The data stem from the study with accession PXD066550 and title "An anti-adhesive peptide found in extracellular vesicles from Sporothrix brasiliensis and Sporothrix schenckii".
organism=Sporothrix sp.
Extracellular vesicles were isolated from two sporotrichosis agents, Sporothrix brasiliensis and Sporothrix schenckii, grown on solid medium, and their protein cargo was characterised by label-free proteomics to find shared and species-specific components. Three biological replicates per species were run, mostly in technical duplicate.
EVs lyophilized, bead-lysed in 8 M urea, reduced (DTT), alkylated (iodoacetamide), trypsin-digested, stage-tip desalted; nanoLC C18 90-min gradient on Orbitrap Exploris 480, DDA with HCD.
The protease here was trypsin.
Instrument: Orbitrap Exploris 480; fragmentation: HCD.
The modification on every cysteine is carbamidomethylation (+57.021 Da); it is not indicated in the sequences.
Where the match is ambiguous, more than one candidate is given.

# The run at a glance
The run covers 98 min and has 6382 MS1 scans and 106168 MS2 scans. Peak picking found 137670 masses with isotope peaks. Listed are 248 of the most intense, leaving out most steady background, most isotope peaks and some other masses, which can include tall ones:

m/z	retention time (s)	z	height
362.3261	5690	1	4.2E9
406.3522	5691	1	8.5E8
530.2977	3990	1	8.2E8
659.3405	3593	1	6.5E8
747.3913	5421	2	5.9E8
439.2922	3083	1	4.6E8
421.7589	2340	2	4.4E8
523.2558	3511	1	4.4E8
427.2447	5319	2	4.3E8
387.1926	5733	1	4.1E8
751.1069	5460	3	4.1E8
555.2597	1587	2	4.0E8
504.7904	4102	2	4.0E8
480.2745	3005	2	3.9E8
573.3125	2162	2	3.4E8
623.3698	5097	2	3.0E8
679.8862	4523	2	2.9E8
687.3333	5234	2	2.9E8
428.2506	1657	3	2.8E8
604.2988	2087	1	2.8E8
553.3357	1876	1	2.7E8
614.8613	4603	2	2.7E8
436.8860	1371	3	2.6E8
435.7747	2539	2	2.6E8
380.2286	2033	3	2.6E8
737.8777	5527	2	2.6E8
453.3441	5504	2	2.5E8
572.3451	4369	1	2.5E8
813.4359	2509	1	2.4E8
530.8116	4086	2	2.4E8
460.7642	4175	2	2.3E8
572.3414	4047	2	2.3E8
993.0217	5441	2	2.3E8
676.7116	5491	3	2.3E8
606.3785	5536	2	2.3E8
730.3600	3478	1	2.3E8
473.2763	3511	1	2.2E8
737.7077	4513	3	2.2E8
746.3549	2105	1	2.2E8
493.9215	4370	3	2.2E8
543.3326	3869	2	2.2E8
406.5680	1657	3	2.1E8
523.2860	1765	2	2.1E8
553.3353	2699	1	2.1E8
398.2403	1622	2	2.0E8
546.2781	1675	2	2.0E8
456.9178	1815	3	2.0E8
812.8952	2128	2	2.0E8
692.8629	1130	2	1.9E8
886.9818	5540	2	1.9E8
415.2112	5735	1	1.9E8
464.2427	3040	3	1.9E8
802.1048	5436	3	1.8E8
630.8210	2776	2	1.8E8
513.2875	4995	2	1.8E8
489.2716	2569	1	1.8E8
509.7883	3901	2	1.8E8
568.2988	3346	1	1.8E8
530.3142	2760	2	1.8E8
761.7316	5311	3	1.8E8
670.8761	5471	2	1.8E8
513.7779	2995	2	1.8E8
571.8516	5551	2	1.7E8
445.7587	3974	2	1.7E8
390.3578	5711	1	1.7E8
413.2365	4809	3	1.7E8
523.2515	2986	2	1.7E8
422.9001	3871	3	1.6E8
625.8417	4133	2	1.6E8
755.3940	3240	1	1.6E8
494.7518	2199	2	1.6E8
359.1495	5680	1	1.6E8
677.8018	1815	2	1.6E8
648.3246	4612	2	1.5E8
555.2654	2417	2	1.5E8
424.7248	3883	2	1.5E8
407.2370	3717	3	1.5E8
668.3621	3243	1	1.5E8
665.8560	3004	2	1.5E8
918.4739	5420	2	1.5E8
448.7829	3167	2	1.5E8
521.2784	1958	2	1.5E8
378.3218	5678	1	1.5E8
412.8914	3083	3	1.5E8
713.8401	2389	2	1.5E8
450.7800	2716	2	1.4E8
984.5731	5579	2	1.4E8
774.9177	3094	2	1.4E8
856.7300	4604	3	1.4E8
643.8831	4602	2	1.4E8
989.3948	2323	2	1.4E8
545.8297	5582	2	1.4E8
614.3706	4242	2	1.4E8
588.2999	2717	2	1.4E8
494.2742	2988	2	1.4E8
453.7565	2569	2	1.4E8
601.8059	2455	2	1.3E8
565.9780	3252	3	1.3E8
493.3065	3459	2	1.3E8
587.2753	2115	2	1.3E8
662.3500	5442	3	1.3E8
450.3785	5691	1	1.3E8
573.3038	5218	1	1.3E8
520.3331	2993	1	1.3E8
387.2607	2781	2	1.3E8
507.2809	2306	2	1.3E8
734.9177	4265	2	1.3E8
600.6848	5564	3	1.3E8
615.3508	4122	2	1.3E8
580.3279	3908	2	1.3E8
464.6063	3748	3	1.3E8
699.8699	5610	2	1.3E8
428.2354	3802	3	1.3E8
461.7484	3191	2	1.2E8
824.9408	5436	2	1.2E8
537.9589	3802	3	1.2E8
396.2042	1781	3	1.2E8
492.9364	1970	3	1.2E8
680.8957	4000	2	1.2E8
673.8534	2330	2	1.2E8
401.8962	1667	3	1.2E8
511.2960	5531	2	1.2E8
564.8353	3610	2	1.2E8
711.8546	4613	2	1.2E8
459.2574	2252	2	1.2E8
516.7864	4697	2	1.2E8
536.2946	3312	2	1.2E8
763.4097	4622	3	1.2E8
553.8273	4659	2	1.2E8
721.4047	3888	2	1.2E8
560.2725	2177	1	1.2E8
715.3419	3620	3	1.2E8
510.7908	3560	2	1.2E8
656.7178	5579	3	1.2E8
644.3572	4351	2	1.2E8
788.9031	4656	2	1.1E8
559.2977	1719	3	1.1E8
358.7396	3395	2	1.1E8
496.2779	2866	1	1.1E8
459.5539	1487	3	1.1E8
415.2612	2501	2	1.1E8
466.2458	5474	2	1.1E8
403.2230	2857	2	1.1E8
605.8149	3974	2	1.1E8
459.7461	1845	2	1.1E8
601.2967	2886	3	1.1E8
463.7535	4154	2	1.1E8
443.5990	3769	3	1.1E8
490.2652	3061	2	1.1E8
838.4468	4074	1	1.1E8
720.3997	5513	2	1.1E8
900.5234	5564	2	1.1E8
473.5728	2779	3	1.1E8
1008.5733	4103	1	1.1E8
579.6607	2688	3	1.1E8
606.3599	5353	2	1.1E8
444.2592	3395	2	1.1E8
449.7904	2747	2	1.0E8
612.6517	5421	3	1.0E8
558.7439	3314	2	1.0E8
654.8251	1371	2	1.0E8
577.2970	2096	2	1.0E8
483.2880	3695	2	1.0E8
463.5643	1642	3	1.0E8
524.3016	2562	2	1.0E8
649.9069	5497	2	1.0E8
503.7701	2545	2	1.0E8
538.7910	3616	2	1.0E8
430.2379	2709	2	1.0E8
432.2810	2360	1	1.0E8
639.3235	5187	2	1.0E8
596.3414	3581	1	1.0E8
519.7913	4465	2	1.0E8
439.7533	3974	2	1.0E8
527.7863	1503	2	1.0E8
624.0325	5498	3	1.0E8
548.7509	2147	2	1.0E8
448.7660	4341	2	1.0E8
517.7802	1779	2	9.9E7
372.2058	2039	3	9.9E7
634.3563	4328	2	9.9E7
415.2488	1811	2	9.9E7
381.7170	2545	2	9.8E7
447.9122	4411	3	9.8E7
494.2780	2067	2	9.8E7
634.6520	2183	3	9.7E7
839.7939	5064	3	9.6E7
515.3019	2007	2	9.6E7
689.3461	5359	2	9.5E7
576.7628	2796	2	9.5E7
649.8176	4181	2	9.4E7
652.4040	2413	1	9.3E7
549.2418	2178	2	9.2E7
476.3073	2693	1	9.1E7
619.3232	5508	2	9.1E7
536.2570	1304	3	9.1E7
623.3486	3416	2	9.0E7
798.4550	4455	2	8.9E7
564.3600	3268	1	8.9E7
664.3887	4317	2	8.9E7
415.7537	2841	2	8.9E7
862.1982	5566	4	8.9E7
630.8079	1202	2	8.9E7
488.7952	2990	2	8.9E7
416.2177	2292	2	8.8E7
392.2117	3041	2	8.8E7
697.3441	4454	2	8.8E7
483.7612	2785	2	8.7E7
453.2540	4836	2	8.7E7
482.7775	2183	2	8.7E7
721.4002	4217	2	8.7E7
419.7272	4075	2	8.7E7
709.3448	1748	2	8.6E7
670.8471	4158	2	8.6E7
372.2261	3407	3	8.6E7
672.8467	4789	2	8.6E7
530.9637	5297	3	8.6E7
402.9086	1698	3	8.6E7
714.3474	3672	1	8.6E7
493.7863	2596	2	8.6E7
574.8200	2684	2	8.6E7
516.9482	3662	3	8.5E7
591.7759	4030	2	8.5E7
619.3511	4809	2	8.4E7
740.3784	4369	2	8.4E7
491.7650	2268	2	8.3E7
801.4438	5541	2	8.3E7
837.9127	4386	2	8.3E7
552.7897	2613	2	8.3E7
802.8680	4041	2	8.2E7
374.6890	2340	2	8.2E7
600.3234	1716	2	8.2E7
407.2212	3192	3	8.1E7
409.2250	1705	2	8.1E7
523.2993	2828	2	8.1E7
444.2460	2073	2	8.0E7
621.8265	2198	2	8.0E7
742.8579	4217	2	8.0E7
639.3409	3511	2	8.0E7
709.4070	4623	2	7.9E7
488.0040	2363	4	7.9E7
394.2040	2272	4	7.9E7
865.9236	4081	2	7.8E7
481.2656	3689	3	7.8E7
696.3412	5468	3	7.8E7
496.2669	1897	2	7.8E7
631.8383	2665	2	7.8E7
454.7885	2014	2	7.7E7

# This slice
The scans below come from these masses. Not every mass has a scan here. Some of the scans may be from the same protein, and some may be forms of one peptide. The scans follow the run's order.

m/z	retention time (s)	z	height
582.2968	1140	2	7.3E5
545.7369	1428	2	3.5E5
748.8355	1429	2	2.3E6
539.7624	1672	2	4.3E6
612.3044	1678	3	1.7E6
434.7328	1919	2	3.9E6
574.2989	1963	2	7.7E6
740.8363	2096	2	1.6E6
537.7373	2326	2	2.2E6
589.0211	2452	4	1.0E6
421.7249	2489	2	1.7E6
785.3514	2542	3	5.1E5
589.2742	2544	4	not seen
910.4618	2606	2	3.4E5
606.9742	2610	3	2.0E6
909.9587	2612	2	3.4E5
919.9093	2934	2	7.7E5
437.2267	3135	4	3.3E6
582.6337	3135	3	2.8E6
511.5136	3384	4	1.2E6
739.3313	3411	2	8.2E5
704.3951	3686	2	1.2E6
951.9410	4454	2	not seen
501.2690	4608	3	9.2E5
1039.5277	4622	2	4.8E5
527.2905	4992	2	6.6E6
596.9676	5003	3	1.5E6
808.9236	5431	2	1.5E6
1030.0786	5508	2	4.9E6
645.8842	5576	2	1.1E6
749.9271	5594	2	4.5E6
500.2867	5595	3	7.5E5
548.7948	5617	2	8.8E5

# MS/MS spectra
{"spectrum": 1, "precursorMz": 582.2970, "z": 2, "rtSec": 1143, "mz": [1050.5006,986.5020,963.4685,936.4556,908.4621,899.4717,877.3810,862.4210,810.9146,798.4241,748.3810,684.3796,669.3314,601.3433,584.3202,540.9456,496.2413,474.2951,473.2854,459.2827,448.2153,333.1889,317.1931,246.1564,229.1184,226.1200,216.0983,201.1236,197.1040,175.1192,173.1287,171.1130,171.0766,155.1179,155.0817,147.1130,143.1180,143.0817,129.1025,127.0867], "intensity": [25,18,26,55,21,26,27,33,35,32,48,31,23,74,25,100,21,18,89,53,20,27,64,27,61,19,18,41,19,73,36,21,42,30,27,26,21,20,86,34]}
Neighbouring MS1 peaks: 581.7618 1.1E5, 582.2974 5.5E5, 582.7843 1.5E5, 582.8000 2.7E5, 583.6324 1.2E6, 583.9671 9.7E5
Assigned peaks:
ion	m/z
y1	175.12
y2	246.16
y3	317.19
y5	473.29
y6	601.34
y7	748.38
y8	862.42
y9	963.47
y10	1050.50
b2	201.12
y6-NH3	584.32
y7-CH4SO	684.38
y8-CH4SO	798.42
y9-CH4SO	899.47
y10-CH4SO	986.50
a2	173.13
Candidate sequences: {"LSTNM(ox)QGVAAR": "99%"}
Protein: NADH-ubiquinone oxidoreductase 21 kDa subunit (SEPCBS57363_005386, A0ABP0E0Z1, Sporothrix epigloea)

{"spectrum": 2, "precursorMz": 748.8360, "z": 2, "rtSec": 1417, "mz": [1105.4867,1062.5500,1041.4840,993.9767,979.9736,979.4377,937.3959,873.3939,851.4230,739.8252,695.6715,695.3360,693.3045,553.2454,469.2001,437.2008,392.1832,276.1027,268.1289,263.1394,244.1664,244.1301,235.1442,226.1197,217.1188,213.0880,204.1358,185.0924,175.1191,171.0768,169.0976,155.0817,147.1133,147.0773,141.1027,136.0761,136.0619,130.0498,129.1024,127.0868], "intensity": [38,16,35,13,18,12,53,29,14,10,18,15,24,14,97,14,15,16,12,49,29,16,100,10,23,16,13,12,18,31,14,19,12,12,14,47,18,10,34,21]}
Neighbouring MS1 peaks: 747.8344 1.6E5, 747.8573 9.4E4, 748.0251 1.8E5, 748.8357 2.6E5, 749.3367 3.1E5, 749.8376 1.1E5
Assigned peaks:
ion	m/z
y1	147.11
y2	204.14
y7	693.30
y9	937.40
y9(2+)	469.20
y11	1105.49
y11(2+)	553.25
b2	263.14
b3	392.18
y1-H2O	129.10
y9-CH4SO	873.39
y9-CH4SO(2+)	437.20
y11-CH4SO	1041.48
a2	235.14
precursor-H2O(2+)	739.83
int. PA-CO	141.10
int. PA	169.10
immonium Y	136.08
Candidate sequences: {"YVEPAPM(ox)GSSEEGK": "90%"}
Protein: Phosphate transporter (Pho88) (PHO88, A0ABP0BQ10, Sporothrix eucalyptigena)

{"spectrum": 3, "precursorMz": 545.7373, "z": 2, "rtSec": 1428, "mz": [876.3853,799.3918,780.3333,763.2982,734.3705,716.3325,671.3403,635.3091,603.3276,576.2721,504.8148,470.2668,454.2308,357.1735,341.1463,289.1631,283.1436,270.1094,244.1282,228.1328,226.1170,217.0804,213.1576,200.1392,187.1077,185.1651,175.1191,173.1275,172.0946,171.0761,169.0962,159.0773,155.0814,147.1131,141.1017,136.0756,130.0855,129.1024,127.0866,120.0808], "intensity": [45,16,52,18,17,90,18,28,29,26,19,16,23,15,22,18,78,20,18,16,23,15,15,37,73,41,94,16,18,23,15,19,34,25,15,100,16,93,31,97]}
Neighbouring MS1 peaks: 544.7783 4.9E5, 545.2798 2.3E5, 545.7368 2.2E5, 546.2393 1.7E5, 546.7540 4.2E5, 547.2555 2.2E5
Assigned peaks:
ion	m/z
y1	175.12
y5	576.27
y7	780.33
y7-CH4SO	716.33
y7-NH3	763.30
a2	283.14
immonium F	120.08
immonium Y	136.08
Candidate sequences: {"FYGM(ox)SENAR": "90%"}
Protein: NADH-ubiquinone oxidoreductase 21 kDa subunit (SEPCBS57363_005386, A0ABP0E0Z1, Sporothrix epigloea)

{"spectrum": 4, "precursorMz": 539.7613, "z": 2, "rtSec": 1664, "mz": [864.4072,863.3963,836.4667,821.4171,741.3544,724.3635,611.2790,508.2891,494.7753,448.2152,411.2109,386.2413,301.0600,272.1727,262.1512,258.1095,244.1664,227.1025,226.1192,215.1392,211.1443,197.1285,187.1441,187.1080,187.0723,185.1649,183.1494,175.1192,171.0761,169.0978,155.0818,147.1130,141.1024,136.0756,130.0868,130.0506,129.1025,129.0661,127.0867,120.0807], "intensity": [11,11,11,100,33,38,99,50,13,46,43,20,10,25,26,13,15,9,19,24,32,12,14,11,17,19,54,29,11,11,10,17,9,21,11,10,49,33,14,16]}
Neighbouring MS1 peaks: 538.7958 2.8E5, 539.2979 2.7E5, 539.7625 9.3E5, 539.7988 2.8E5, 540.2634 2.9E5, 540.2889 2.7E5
Assigned peaks:
ion	m/z
y1	175.12
y2	262.15
y4	448.22
y5	611.28
y6	724.36
y7	821.42
y7(2+)	411.21
b2	129.07
b3	258.11
int. PL-CO	183.15
int. GE	187.07
int. PL	211.14
int. EP	227.10
immonium Y	136.08
Candidate sequences: {"AGEPLYGESR": "99%"}
Protein: NADH-ubiquinone oxidoreductase 21 kDa subunit (SEPCBS57363_005386, A0ABP0E0Z1, Sporothrix epigloea)

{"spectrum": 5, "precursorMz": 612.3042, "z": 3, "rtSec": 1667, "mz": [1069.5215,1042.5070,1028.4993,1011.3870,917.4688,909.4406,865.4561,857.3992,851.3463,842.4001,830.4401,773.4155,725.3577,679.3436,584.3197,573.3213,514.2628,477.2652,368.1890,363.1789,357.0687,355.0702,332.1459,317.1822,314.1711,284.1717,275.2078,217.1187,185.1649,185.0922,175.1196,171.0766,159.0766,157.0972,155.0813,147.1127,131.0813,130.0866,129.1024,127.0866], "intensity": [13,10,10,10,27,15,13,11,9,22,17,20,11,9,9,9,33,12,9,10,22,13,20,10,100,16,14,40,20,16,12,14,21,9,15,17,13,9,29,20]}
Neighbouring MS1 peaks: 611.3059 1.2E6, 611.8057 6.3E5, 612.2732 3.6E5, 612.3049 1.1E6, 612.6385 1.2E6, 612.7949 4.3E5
Assigned peaks:
ion	m/z
y1	147.11
y2	275.21
y4	477.27
y7	773.42
y8	830.44
y9	917.47
y14(2+)	725.36
b2	159.08
y1-H2O	129.10
y1-NH3	130.09
y10-NH3	1028.50
y10-H2O(2+)	514.26
b5-H2O	368.19
a2	131.08
Candidate sequences: {"TGGGLM(ox)SGLQSGPAQSDKK": "90%"}
Protein: Phosphate transporter (Pho88) (PHO88, A0ABP0BQ10, Sporothrix eucalyptigena)

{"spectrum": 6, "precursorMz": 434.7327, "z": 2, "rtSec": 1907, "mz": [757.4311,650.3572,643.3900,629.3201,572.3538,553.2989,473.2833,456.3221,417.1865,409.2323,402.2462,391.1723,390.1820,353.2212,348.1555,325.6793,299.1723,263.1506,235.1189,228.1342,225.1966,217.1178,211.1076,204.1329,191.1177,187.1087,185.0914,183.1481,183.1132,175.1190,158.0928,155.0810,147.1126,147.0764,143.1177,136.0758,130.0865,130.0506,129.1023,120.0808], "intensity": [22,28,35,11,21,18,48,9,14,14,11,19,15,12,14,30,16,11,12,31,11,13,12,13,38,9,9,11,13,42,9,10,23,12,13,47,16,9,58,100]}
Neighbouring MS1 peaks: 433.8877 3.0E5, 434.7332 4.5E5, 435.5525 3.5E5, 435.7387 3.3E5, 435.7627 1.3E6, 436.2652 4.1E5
Assigned peaks:
ion	m/z
y1	147.11
y2	204.13
y5	553.30
y6	650.36
y6(2+)	325.68
y1-H2O	129.10
y1-NH3	130.09
y2-NH3	187.11
a2	191.12
int. PSY	348.16
immonium F	120.08
immonium Y	136.08
Candidate sequences: {"FAPSYVGK": "95%"}
Protein: NADH-ubiquinone oxidoreductase 21 kDa subunit (SEPCBS57363_005386, A0ABP0E0Z1, Sporothrix epigloea)

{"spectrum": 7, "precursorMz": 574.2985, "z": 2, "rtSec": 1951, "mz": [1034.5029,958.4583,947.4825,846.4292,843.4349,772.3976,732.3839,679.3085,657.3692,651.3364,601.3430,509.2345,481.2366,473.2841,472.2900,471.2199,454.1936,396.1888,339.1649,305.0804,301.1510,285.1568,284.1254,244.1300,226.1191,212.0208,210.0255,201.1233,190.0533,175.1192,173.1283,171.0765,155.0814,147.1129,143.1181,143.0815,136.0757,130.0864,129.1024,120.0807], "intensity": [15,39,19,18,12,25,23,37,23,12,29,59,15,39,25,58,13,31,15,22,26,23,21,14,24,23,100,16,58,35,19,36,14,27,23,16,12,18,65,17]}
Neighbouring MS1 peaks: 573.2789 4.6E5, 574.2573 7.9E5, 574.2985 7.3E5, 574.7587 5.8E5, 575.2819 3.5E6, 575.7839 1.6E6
Relative to scan 1, the neutral mass is about 16.00 Da lighter. The peaks in common include that scan's b2, y1, y5 and y6. Shifted by that mass: that scan's y7 to 732.38, y8 to 846.43, y9 to 947.48, y10 to 1034.50.
Assigned peaks:
ion	m/z
y1	175.12
y5	473.28
y6	601.34
y7	732.38
y8	846.43
y9	947.48
y10	1034.50
b2	201.12
a2	173.13
int. QGV	285.16
Candidate sequences: {"LSTNMQGVAAR": "99%"}
Protein: NADH-ubiquinone oxidoreductase 21 kDa subunit (SEPCBS57363_005386, A0ABP0E0Z1, Sporothrix epigloea)

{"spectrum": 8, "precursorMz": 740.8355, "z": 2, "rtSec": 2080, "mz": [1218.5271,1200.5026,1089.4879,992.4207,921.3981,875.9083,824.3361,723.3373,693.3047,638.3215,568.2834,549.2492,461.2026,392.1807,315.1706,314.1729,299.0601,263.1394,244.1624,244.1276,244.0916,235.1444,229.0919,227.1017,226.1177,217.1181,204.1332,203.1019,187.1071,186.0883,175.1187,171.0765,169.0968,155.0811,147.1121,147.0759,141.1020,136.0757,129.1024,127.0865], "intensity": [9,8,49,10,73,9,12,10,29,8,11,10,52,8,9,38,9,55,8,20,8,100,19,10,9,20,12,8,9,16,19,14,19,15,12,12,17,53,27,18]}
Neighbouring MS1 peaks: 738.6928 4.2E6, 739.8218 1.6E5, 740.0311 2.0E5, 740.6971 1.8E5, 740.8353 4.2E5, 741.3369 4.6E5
Relative to scan 2, the neutral mass is about 16.00 Da lighter. Shared peaks include that scan's b2, b3, y1, y2 and y7. Moved by the same mass, divided by the ion's charge: that scan's y9 to 921.40, y9(2+) to 461.20, y11 to 1089.49.
Assigned peaks:
ion	m/z
y1	147.11
y2	204.13
y5	549.25
y7	693.30
y8	824.34
y9	921.40
y9(2+)	461.20
y10	992.42
y11	1089.49
y12	1218.53
b2	263.14
b3	392.18
y1-H2O	129.10
y2-NH3	187.11
y3-H2O	315.17
y12-H2O	1200.50
a2	235.14
int. PA-CO	141.10
int. PA	169.10
int. EP	227.10
immonium Y	136.08
Candidate sequences: {"YVEPAPMGSSEEGK": "99%"}
Protein: Phosphate transporter (Pho88) (PHO88, A0ABP0BQ10, Sporothrix eucalyptigena)

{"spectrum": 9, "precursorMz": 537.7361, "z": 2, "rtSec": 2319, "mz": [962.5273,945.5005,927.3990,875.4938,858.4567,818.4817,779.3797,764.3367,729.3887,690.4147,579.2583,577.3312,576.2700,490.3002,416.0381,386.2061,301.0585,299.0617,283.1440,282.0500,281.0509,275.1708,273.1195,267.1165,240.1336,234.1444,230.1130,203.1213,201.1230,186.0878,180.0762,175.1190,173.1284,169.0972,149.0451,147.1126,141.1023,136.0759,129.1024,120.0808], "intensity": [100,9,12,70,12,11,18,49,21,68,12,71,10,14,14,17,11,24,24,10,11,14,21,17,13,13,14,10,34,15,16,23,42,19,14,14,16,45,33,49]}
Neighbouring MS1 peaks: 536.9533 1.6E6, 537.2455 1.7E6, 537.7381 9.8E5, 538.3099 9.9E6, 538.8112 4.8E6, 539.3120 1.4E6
Compared with scan 3, the neutral mass is about 16.00 Da lighter. Shared peaks include that scan's y1 and y5. Moved by the same mass: that scan's y7 to 764.34.
Assigned peaks:
ion	m/z
y1	175.12
y5	576.27
y7	764.34
y8	927.40
a2	283.14
immonium F	120.08
immonium Y	136.08
Candidate sequences: {"FYGMSENAR": "98%"}
Protein: NADH-ubiquinone oxidoreductase 21 kDa subunit (SEPCBS57363_005386, A0ABP0E0Z1, Sporothrix epigloea)
Further peaks fit a co-eluting peptide: ISGQLSTITR [z=2] - b2 201.12, b4 386.21, y4 490.30, y5 577.33, y6 690.41, y8 875.49, y9 962.53

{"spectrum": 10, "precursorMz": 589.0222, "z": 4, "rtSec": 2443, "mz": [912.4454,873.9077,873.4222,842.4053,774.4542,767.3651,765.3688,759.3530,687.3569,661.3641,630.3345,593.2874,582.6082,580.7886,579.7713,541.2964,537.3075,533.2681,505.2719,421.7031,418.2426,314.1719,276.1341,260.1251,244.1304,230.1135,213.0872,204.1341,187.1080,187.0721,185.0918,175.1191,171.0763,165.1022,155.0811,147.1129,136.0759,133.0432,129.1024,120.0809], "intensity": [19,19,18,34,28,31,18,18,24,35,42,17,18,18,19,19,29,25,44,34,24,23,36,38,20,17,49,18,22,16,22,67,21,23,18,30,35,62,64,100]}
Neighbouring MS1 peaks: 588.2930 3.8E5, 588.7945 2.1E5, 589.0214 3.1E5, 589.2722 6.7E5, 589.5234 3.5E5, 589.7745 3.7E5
Assigned peaks:
ion	m/z
y1	175.12
y3	418.24
y4	533.27
y5	661.36
y6	774.45
y9(2+)	537.31
y11(2+)	630.33
y12(2+)	687.36
y13(2+)	767.37
y15(2+)	873.42
y15(3+)	582.61
b2	276.13
immonium F	120.08
immonium C(cam)	133.04
Candidate sequences: {"FQTACPDCNGEGEIIKDKDR": "99%"}
Protein: Type I HSP40 co-chaperone (YDJ1, A0ABP0BDP4, Sporothrix eucalyptigena)

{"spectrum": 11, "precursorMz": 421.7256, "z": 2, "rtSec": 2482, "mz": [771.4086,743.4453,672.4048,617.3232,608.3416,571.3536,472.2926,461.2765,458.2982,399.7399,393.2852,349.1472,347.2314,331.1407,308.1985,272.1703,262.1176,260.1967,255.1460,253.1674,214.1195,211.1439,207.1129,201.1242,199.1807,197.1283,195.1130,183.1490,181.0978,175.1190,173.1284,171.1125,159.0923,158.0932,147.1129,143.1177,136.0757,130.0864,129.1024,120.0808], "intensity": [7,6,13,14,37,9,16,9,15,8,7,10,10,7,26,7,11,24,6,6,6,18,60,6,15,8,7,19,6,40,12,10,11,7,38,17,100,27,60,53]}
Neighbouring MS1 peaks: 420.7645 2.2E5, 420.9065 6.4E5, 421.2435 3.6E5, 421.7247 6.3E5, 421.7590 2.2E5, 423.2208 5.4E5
Assigned peaks:
ion	m/z
y1	147.11
y2	260.20
y3	347.23
y4	461.28
y5	608.34
y6	771.41
y1-H2O	129.10
y1-NH3	130.09
a2	207.11
int. SL-CO	173.13
int. SL	201.12
int. FN	262.12
immonium F	120.08
immonium Y	136.08
Candidate sequences: {"AYFNSLK": "99%"}
Protein: a variant or close relative of fructose-bisphosphatase (FBP1, A0ABP0BLX7, Sporothrix eucalyptigena)

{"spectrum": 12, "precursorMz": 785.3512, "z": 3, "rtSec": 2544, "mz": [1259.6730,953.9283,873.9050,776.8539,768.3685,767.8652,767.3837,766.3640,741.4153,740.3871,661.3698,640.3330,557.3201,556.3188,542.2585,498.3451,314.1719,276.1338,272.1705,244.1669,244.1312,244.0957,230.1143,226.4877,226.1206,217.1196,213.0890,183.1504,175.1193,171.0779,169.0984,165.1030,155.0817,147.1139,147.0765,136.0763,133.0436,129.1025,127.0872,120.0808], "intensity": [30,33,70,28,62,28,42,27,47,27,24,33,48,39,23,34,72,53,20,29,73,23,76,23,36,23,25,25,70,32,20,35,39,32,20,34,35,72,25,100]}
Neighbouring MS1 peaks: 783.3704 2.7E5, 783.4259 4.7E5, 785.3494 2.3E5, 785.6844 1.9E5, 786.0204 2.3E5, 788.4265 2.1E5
Against scan 10, this peptide measures about 0.97 Da heavier. The peaks in common include scan 10's b2, y1 and y5. Moved by the same mass, divided by the ion's charge: scan 10's y13(2+) to 767.87, y15(2+) to 873.91.
Assigned peaks:
ion	m/z
y1	175.12
y5	661.37
y11	1259.67
y13(2+)	767.87
y15(2+)	873.91
y16(2+)	953.93
b2	276.13
int. GEG	244.10
immonium F	120.08
immonium C(cam)	133.04
Candidate sequences: {"FQTACPDCN(deam)GEGEIIKDKDR": "85%"}
Protein: Type I HSP40 co-chaperone (YDJ1, A0ABP0BDP4, Sporothrix eucalyptigena)

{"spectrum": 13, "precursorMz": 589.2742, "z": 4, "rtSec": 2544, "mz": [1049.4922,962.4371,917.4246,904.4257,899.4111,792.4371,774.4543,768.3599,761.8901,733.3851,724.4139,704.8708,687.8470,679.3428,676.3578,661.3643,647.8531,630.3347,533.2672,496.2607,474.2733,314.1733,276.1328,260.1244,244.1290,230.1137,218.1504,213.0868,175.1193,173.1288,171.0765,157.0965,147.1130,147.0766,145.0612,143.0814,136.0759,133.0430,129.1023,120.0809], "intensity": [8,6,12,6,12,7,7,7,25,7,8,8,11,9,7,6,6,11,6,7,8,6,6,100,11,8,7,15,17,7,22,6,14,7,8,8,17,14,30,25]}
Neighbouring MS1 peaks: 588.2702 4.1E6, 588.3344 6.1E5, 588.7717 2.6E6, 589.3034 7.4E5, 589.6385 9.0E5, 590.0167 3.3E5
Assigned peaks:
ion	m/z
y1	175.12
y4	533.27
y5	661.36
y6	774.45
y11(2+)	630.33
b2	276.13
immonium F	120.08
immonium C(cam)	133.04
Candidate sequences: {"FQTACPDCNGEGEIIKDKDR as its M+1 isotope": "45%", "FQTACPDCN(deam)GEGEIIKDKDR": "45%"}
The 1 Da shift has two readings: isotope or deamidation.
Protein: Type I HSP40 co-chaperone (YDJ1, A0ABP0BDP4, Sporothrix eucalyptigena)

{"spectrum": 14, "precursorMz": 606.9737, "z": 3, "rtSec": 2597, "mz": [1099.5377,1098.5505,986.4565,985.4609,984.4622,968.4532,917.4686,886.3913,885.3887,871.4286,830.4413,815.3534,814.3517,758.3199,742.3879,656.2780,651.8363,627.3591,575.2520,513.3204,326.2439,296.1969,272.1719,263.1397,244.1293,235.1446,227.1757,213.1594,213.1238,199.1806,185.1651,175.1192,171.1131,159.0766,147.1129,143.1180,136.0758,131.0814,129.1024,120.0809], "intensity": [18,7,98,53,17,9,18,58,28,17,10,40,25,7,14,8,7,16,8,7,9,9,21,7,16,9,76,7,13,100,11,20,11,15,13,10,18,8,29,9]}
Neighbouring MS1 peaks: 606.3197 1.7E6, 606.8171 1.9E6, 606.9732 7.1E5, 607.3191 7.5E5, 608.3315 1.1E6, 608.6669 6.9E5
Against scan 5, the neutral mass is about 15.99 Da lighter. Shared peaks include scan 5's b2, y1, y8 and y9.
Assigned peaks:
ion	m/z
y1	147.11
y8	830.44
y9	917.47
y13(2+)	651.84
b2	159.08
y1-H2O	129.10
a2	131.08
Candidate sequences: {"TGGGLMSGLQSGPAQSDKK": "90%"}
Protein: Phosphate transporter (Pho88) (PHO88, A0ABP0BQ10, Sporothrix eucalyptigena)

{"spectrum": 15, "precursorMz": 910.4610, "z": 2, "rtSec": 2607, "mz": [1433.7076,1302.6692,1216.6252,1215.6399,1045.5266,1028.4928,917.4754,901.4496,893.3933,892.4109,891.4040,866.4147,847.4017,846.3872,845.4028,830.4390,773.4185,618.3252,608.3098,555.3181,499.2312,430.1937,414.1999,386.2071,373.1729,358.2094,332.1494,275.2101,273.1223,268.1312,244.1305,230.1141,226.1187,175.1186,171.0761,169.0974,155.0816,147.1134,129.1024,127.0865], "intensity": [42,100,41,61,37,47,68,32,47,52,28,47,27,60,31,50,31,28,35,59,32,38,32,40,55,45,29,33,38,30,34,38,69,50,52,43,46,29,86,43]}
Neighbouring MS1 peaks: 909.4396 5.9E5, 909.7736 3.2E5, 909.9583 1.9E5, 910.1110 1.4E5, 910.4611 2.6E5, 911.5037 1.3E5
Assigned peaks:
ion	m/z
y1	147.11
y2	275.21
y7	773.42
y8	830.44
y9	917.48
y10	1045.53
y12	1215.64
y13	1302.67
y14	1433.71
b4	273.12
b5	386.21
y1-H2O	129.10
b6-H2O	499.23
b12-H2O	1028.49
a5	358.21
precursor-NH3(2+)	901.45
int. GPA	226.12
Candidate sequences: {"TGGGLMSGLQSGPAQSDKK as its M+1 isotope": "99%"}
Protein: Phosphate transporter (Pho88) (PHO88, A0ABP0BQ10, Sporothrix eucalyptigena)

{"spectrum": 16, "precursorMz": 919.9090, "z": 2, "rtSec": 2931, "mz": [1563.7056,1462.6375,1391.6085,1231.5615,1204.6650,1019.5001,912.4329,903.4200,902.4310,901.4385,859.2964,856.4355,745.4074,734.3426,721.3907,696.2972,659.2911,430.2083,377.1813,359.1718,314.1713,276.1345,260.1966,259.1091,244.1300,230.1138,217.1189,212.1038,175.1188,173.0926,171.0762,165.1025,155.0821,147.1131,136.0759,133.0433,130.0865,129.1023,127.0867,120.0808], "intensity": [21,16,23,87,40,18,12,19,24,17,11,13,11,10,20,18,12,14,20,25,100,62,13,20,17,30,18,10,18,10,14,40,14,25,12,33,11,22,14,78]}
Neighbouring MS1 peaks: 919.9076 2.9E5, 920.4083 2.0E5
Compared with scan 10, this peptide measures about 514.26 Da lighter. Shared peaks include scan 10's b2. Moved by the same mass: that scan's y5 to 147.11 (y1 here), y6 to 260.20 (y2 here).
Assigned peaks:
ion	m/z
y1	147.11
y2	260.20
y7	745.41
y9	1019.50
y11	1231.56
y12	1391.61
y12(2+)	696.30
y13	1462.64
y14	1563.71
b2	276.13
b3	377.18
y1-H2O	129.10
y1-NH3	130.09
b2-NH3	259.11
b3-H2O	359.17
b4-H2O	430.21
int. TA-H2O	155.08
int. TA	173.09
int. QT-H2O	212.10
int. QT	230.11
immonium F	120.08
immonium C(cam)	133.04
Candidate sequences: {"FQTACPDCNGEGEIIK": "99%"}
Protein: Type I HSP40 co-chaperone (YDJ1, A0ABP0BDP4, Sporothrix eucalyptigena)

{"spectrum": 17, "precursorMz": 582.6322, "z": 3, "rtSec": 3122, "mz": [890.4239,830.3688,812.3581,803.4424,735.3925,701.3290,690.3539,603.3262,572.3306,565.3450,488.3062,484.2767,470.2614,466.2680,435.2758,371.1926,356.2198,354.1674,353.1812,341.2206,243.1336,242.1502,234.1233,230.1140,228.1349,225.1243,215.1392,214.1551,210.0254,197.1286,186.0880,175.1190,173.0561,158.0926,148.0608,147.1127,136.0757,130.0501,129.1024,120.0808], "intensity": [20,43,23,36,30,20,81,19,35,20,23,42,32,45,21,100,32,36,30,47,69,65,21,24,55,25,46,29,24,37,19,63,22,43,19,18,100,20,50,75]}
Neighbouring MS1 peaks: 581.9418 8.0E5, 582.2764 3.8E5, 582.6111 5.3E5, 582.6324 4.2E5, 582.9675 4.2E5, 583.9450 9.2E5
Assigned peaks:
ion	m/z
y1	175.12
y5	603.33
y6	690.35
y7	803.44
b2	243.13
b6	701.33
b7	830.37
y1-NH3	158.09
b2-H2O	225.12
b7-H2O	812.36
a2	215.14
int. EIL	356.22
immonium Y	136.08
Candidate sequences: {"EISHAYEILSDANKR": "99%"}
Protein: Type I HSP40 co-chaperone (YDJ1, A0ABP0BDP4, Sporothrix eucalyptigena)

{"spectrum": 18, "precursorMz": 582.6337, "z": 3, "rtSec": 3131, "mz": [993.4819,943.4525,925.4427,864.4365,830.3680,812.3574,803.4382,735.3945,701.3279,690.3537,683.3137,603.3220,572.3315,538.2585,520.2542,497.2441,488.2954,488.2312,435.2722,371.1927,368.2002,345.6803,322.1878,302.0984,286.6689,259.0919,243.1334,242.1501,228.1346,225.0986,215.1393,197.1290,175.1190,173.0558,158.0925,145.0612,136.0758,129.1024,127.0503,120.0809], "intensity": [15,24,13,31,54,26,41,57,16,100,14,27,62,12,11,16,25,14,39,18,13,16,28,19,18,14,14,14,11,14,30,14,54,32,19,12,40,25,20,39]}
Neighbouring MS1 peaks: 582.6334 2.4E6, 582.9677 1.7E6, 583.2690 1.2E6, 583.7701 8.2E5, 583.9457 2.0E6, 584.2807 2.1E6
Same precursor as scan 17 and at about the same time. The peaks in common include scan 17's b2, b6, b7, y1, y5, y6 and y7.
Assigned peaks:
ion	m/z
y1	175.12
y4	488.30
y5	603.32
y6	690.35
y6(2+)	345.68
y7	803.44
b2	243.13
b5	538.26
b6	701.33
b7	830.37
b8	943.45
y1-NH3	158.09
b5-H2O	520.25
b6-H2O	683.31
b7-H2O	812.36
b8-H2O	925.44
a2	215.14
int. SH	225.10
immonium Y	136.08
Candidate sequences: {"EISHAYEILSDANKR": "99%"}
Protein: Type I HSP40 co-chaperone (YDJ1, A0ABP0BDP4, Sporothrix eucalyptigena)

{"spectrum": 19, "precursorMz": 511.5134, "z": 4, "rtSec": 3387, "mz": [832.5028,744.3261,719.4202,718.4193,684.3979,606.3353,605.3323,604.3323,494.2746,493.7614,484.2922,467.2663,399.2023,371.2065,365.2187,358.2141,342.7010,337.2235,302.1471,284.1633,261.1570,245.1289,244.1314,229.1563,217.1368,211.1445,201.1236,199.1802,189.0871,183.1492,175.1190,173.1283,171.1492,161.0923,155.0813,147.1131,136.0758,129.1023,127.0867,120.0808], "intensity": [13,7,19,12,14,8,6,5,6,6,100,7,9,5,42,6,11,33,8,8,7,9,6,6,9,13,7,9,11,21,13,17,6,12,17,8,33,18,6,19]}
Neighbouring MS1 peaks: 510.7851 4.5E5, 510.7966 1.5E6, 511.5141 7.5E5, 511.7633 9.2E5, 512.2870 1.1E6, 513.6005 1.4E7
Assigned peaks:
ion	m/z
y1	175.12
y5	684.40
y5(2+)	342.70
a2	171.15
immonium F	120.08
immonium Y	136.08
Candidate sequences: {"VVQSDYPLIDNDPHFKR": "60%"}
Protein: NADH-ubiquinone oxidoreductase 21 kDa subunit (SEPCBS57363_005386, A0ABP0E0Z1, Sporothrix epigloea), if the peptide is right

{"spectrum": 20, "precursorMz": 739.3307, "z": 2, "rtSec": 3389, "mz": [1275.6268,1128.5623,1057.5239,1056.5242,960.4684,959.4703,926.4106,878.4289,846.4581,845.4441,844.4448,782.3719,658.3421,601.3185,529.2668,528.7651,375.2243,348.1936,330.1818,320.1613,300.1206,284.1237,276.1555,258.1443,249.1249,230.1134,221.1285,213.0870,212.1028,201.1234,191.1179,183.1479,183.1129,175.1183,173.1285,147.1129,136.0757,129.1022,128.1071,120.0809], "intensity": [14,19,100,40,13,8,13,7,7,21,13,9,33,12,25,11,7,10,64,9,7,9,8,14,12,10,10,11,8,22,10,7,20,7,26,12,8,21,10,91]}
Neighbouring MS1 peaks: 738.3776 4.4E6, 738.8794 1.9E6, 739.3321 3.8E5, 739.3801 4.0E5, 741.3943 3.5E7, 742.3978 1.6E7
Assigned peaks:
ion	m/z
y1	147.11
y2	276.16
y3	375.22
y8	926.41
b3	258.14
y1-H2O	129.10
immonium F	120.08
immonium Y	136.08
Candidate sequences: {"SGIFM(ox)GSYDEVEK": "95%"}
Protein: fructose-bisphosphatase (FBP1, A0ABP0BLX7, Sporothrix eucalyptigena)

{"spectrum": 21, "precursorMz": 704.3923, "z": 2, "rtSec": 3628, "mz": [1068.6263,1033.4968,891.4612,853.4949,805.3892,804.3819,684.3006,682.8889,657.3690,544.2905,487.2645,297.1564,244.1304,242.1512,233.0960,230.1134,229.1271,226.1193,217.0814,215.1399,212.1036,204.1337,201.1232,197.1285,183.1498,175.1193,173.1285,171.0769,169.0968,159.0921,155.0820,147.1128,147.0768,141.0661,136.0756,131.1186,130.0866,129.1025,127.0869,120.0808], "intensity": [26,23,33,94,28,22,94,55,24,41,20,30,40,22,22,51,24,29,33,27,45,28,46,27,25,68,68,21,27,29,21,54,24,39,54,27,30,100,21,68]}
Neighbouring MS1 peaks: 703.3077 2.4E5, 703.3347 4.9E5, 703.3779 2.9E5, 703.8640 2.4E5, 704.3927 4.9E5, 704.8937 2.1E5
Assigned peaks:
ion	m/z
y1	147.11
y2	204.13
y4	487.26
y5	544.29
y6	657.37
y8	853.49
y10	1068.63
b1	141.07
b2	212.10
y1-H2O	129.10
y1-NH3	130.09
immonium W	159.09
Candidate sequences: {"(carb)-PAQSKPVIGPWGK": "85%"}
Protein: ADP/ATP carrier protein (ANT1_2, A0ABP0CQ87, Sporothrix eucalyptigena)

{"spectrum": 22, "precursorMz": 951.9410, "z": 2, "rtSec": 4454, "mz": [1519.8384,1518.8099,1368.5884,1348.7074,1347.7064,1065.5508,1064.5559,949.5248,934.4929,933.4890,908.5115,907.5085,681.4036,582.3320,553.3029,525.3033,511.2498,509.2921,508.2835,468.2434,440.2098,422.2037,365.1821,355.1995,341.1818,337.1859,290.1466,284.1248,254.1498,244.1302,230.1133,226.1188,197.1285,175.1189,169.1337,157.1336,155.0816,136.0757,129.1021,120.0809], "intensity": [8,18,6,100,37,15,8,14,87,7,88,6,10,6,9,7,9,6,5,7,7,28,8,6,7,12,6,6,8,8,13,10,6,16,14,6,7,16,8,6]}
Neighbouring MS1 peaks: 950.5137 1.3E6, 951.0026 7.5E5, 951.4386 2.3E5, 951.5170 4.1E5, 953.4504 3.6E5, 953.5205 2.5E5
Assigned peaks:
ion	m/z
y1	175.12
y2	290.15
y11	1368.59
a2	157.13
immonium Y	136.08
Candidate sequences: {"AIYSVNEGNSLYWDDR as its M+1 isotope": "50%"}
Protein: fructose-bisphosphatase (FBP1, A0ABP0BLX7, Sporothrix eucalyptigena), if the peptide is right

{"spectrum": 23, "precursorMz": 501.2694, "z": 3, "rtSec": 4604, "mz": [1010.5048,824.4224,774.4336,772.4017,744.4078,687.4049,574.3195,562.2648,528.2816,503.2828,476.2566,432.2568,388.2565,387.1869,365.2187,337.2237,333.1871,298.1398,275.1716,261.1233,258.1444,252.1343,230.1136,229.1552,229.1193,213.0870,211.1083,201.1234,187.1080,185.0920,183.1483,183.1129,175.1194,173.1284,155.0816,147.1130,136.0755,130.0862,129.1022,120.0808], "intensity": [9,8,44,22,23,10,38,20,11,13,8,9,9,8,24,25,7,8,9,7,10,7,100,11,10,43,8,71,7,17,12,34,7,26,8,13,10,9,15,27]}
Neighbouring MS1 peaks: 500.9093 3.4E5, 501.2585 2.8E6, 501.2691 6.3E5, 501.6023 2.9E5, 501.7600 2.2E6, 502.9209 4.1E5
Assigned peaks:
ion	m/z
y1	175.12
y3	333.19
y4	432.26
y8	824.42
y9	1010.50
b4-H2O	337.22
immonium F	120.08
Candidate sequences: {"LGLAHWGTSFVTGR": "45%", "LGIAHWGTSFVTGR": "45%"}
These differ only by I and L, which have the same mass.
Protein: Altered inheritance of mitochondria protein 24, mitochondrial (AIM24, A0ABP0CKC1, Sporothrix eucalyptigena)

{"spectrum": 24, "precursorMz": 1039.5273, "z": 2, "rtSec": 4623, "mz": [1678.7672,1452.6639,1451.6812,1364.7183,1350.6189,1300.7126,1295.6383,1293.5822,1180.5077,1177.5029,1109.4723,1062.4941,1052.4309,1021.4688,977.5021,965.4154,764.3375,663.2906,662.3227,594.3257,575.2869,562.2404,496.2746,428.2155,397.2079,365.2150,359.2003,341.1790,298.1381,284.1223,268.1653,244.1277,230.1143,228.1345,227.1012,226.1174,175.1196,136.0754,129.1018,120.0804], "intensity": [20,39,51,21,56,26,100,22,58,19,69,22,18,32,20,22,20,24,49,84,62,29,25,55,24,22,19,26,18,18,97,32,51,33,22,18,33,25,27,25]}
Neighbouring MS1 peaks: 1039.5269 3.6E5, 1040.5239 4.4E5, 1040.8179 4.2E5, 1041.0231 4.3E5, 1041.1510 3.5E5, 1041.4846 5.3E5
Assigned peaks:
ion	m/z
y5	562.24
y6	663.29
y7	764.34
y9	965.42
y10	1052.43
y11	1109.47
y12	1180.51
y13	1293.58
y14	1350.62
y15	1451.68
y17	1678.77
y1-H2O	129.10
b3-H2O	268.17
b5-NH3	496.27
Candidate sequences: {"ATLINLTGLAGSSNTTGDDQK as its M+1 isotope": "99%"}
Protein: fructose-bisphosphatase (FBP1, A0ABP0BLX7, Sporothrix eucalyptigena)

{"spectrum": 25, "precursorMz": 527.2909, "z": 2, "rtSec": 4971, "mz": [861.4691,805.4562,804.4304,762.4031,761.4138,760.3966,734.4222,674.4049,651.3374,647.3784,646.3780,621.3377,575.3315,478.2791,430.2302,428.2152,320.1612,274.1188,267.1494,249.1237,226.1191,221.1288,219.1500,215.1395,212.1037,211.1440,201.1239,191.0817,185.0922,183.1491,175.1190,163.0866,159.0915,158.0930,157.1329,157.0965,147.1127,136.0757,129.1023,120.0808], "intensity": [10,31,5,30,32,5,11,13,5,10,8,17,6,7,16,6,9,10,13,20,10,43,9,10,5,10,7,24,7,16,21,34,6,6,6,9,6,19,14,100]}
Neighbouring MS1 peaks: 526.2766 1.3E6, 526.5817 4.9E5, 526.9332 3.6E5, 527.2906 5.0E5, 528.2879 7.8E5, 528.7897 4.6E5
Assigned peaks:
ion	m/z
y1	175.12
y5	621.34
y6	734.42
y7	805.46
b2	249.12
b3	320.16
y1-NH3	158.09
a2	221.13
immonium F	120.08
Candidate sequences: {"TFAIVEAFR": "99%"}
Protein: 1,3-beta-glucanosyltransferase (GAS4, A0ABP0CDN2, Sporothrix eucalyptigena)

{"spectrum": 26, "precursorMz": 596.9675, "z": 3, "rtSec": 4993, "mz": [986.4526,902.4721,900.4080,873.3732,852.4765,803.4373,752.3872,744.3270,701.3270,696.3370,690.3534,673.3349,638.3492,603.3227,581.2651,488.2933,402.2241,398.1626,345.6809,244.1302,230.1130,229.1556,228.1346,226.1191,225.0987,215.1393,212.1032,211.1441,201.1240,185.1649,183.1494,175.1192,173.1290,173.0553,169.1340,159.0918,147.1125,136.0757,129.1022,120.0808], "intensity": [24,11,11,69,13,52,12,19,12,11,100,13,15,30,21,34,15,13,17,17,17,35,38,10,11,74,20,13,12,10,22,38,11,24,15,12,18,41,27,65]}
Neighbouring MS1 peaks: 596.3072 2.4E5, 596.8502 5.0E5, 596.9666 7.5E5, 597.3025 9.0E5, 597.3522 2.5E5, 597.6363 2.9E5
Against scan 18, this peptide measures about 43.00 Da heavier. Recurring here: scan 18's y1, y4, y5, y6, y6(2+) and y7. Moved by the same mass: that scan's b5 to 581.27, b6 to 744.33, b7 to 873.37, b8 to 986.45.
Assigned peaks:
ion	m/z
y1	175.12
y4	488.29
y5	603.32
y6	690.35
y6(2+)	345.68
y7	803.44
y7(2+)	402.22
y13(2+)	752.39
b1	173.06
b5	581.27
b6	744.33
b7	873.37
b8	986.45
y6-NH3	673.33
int. IS-CO	173.13
int. IS	201.12
int. SH	225.10
immonium Y	136.08
Candidate sequences: {"(carb)-EISHAYEILSDANKR": "85%"}
Protein: Type I HSP40 co-chaperone (YDJ1, A0ABP0BDP4, Sporothrix eucalyptigena)

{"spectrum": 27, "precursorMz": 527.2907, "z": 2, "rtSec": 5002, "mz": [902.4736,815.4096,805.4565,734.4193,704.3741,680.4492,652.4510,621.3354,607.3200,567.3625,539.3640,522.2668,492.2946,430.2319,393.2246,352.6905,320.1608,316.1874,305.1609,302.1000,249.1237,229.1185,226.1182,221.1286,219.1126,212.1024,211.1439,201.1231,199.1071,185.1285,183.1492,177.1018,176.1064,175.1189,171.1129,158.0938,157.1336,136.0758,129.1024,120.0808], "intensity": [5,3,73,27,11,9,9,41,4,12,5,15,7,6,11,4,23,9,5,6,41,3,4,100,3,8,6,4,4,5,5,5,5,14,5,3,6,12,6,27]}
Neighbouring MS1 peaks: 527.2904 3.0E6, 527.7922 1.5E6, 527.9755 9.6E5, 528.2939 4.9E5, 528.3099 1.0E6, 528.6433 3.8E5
Same precursor as scan 25. Recurring here: that scan's b2, b3, y1, y5, y6 and y7.
Assigned peaks:
ion	m/z
y1	175.12
y3	393.22
y4	522.27
y5	621.34
y6	734.42
y7	805.46
b2	249.12
b3	320.16
y1-NH3	158.09
y2-NH3	305.16
a2	221.13
int. AI-CO	157.13
int. AI	185.13
int. VE-CO	201.12
int. FA	219.11
int. VE	229.12
immonium F	120.08
Candidate sequences: {"TFAIVEAFR": "99%"}
Protein: 1,3-beta-glucanosyltransferase (GAS4, A0ABP0CDN2, Sporothrix eucalyptigena)

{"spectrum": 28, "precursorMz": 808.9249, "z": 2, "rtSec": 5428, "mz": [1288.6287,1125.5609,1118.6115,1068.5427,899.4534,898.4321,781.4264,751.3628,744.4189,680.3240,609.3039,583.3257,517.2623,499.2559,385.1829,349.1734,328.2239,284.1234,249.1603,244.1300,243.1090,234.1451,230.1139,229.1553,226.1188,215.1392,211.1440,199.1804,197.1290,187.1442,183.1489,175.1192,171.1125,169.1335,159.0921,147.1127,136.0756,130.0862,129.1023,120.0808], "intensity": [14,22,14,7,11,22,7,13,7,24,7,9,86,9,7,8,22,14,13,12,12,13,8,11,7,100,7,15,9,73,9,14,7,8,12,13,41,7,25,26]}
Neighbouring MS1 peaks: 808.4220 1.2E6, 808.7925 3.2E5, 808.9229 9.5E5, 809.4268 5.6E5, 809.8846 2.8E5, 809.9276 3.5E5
Assigned peaks:
ion	m/z
y1	147.11
y2	234.15
y3	349.17
y5	517.26
y6	680.32
y7	751.36
y8	898.43
y10	1068.54
y11	1125.56
y12	1288.63
b2	215.14
b3	328.22
y1-H2O	129.10
y1-NH3	130.09
y5-H2O	499.26
b2-H2O	197.13
a2	187.14
int. GI	171.11
int. PAD	284.12
immonium F	120.08
immonium Y	136.08
Candidate sequences: {"TLLYGGIFAYPADSK as its M+1 isotope": "99%"}
Protein: fructose-bisphosphatase (FBP1, A0ABP0BLX7, Sporothrix eucalyptigena)

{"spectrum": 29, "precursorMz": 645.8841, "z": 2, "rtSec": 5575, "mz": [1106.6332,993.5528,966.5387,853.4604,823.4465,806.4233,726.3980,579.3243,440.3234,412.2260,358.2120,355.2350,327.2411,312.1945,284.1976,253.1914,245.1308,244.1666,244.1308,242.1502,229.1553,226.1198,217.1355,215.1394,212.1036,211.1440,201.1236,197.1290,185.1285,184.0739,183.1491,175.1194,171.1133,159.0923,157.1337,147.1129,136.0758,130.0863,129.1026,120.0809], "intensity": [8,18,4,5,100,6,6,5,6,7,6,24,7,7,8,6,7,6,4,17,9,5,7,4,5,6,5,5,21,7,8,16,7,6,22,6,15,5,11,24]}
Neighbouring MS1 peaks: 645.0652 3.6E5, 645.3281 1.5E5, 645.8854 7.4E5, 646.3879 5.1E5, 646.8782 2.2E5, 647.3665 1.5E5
Assigned peaks:
ion	m/z
y1	175.12
y4	579.32
y5	726.40
y6	823.45
y6(2+)	412.23
y8	993.55
y9	1106.63
b2	185.13
b4	355.24
y6-NH3	806.42
a2	157.13
a4	327.24
int. LG	171.11
int. IP-CO	183.15
int. IP	211.14
int. PF-CO	217.14
int. PF	245.13
int. LLG	284.20
int. IPF	358.21
immonium F	120.08
immonium Y	136.08
Candidate sequences: {"ALLGIPFLYQR": "99%"}
Protein: Altered inheritance of mitochondria protein 24, mitochondrial (AIM24, A0ABP0CKC1, Sporothrix eucalyptigena)

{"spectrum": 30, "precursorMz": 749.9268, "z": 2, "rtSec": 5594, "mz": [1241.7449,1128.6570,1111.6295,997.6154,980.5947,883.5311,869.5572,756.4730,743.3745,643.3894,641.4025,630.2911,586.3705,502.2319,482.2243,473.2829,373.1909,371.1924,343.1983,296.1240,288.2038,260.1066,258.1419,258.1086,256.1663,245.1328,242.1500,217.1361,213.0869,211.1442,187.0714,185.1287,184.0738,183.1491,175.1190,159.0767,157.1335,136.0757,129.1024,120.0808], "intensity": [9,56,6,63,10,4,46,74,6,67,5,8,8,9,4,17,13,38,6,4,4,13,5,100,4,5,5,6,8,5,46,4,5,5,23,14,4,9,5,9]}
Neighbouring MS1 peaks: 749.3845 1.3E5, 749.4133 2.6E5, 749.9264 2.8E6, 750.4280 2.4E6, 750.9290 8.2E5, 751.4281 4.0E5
Assigned peaks:
ion	m/z
y1	175.12
y2	288.20
y4	473.28
y5	586.37
y6	643.39
y7	756.47
y8	869.56
y9	997.62
y10	1128.66
y11	1241.74
b2	187.07
b3	258.11
b4	371.19
b5	502.23
b6	630.29
b7	743.37
y9-NH3	980.59
y10-NH3	1111.63
a2	159.08
a4	343.20
int. AL-CO	157.13
int. AL	185.13
int. LM-CO	217.14
int. QI	242.15
int. LM	245.13
int. AAL	256.17
int. MQ	260.11
int. LMQ	373.19
Candidate sequences: {"DAALMQILGINAIR": "99%"}
Protein: 1,3-beta-glucanosyltransferase (GAS4, A0ABP0CDN2, Sporothrix eucalyptigena)

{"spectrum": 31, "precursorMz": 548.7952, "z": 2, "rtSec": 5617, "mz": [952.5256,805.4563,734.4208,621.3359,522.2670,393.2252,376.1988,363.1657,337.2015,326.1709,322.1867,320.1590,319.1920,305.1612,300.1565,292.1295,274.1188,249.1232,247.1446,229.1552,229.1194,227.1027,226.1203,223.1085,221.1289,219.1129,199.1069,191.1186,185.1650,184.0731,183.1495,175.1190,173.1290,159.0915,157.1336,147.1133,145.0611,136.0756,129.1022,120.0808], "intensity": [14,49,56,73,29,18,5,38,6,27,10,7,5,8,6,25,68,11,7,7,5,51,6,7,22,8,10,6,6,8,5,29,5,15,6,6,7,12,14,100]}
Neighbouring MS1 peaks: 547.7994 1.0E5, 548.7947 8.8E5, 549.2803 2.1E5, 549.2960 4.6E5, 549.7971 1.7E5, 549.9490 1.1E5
Relative to scan 25, the neutral mass is about 43.01 Da heavier. Shared peaks include that scan's y1, y5, y6 and y7. Shifted by that mass: scan 25's b2 to 292.13, b3 to 363.17.
Assigned peaks:
ion	m/z
y1	175.12
y2	322.19
y3	393.23
y4	522.27
y5	621.34
y6	734.42
y7	805.46
y8	952.53
b1	145.06
b2	292.13
b3	363.17
y2-NH3	305.16
y3-NH3	376.20
b2-H2O	274.12
int. FA-CO	191.12
int. FA	219.11
int. VE	229.12
int. VEA	300.16
immonium F	120.08
Candidate sequences: {"(carb)-TFAIVEAFR": "90%"}
Protein: 1,3-beta-glucanosyltransferase (GAS4, A0ABP0CDN2, Sporothrix eucalyptigena)

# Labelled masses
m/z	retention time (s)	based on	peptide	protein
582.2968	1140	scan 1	LSTNM(ox)QGVAAR	NADH-ubiquinone oxidoreductase 21 kDa subunit (A0ABP0E0Z1)
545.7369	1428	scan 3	FYGM(ox)SENAR	NADH-ubiquinone oxidoreductase 21 kDa subunit (A0ABP0E0Z1)
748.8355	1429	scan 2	YVEPAPM(ox)GSSEEGK	PHO88
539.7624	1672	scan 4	AGEPLYGESR	NADH-ubiquinone oxidoreductase 21 kDa subunit (A0ABP0E0Z1)
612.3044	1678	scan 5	TGGGLM(ox)SGLQSGPAQSDKK	PHO88
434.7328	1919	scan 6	FAPSYVGK	NADH-ubiquinone oxidoreductase 21 kDa subunit (A0ABP0E0Z1)
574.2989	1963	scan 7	LSTNMQGVAAR	NADH-ubiquinone oxidoreductase 21 kDa subunit (A0ABP0E0Z1)
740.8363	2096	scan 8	YVEPAPMGSSEEGK	PHO88
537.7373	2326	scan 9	FYGMSENAR	NADH-ubiquinone oxidoreductase 21 kDa subunit (A0ABP0E0Z1)
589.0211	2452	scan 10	FQTACPDCNGEGEIIKDKDR	YDJ1
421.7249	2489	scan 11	AYFNSLK	a variant or close relative of FBP1
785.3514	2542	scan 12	FQTACPDCN(deam)GEGEIIKDKDR	YDJ1
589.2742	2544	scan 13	FQTACPDCNGEGEIIKDKDR as its M+1 isotope (uncertain)	YDJ1
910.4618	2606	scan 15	TGGGLMSGLQSGPAQSDKK as its M+1 isotope	PHO88
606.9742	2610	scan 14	TGGGLMSGLQSGPAQSDKK	PHO88
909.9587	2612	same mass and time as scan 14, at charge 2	TGGGLMSGLQSGPAQSDKK	PHO88
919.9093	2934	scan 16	FQTACPDCNGEGEIIK	YDJ1
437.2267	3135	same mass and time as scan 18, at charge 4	EISHAYEILSDANKR	YDJ1
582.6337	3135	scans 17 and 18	EISHAYEILSDANKR	YDJ1
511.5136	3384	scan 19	VVQSDYPLIDNDPHFKR (uncertain)	NADH-ubiquinone oxidoreductase 21 kDa subunit (A0ABP0E0Z1), if the peptide is right
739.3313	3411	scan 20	SGIFM(ox)GSYDEVEK	FBP1
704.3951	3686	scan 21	(carb)-PAQSKPVIGPWGK	ADP/ATP carrier protein (A0ABP0CQ87)
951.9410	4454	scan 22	AIYSVNEGNSLYWDDR as its M+1 isotope (uncertain)	FBP1, if the peptide is right
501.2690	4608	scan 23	LGLAHWGTSFVTGR (I or L uncertain)	AIM24
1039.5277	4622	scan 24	ATLINLTGLAGSSNTTGDDQK as its M+1 isotope	FBP1
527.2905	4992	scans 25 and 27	TFAIVEAFR	GAS4
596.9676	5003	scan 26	(carb)-EISHAYEILSDANKR	YDJ1
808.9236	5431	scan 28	TLLYGGIFAYPADSK as its M+1 isotope	FBP1
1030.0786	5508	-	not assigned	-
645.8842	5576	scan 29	ALLGIPFLYQR	AIM24
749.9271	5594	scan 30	DAALMQILGINAIR	GAS4
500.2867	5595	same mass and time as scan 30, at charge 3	DAALMQILGINAIR	GAS4
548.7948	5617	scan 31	(carb)-TFAIVEAFR	GAS4

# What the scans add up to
- Scans 1, 3, 4, 6, 7 and 9: 4 peptides of NADH-ubiquinone oxidoreductase 21 kDa subunit (SEPCBS57363_005386, A0ABP0E0Z1, Sporothrix epigloea). These scans cover residues 59-66, 96-104 and 119-139 of its 184 residues. Scan 19 may belong here too.
- Scans 2, 5, 8, 14 and 15: 2 peptides of Phosphate transporter (Pho88) (PHO88, A0ABP0BQ10, Sporothrix eucalyptigena). These scans cover residues 71-84 and 161-179 of its 195 residues.
- Scans 10, 12, 13, 16, 17, 18 and 26: 3 peptides of Type I HSP40 co-chaperone (YDJ1, A0ABP0BDP4, Sporothrix eucalyptigena). These scans cover residues 50-64 and 189-208 of its 423 residues.
- Scans 11, 20, 24 and 28: 4 peptides of fructose-bisphosphatase (FBP1, A0ABP0BLX7, Sporothrix eucalyptigena) or of its close relatives. Scan 22 may belong here too.
- Scans 23 and 29: 2 peptides of Altered inheritance of mitochondria protein 24, mitochondrial (AIM24, A0ABP0CKC1, Sporothrix eucalyptigena). These scans cover residues 127-137 and 197-210 of its 435 residues.
- Scans 25, 27, 30 and 31: 2 peptides of 1,3-beta-glucanosyltransferase (GAS4, A0ABP0CDN2, Sporothrix eucalyptigena). These scans cover residues 70-83 and 137-145 of its 481 residues.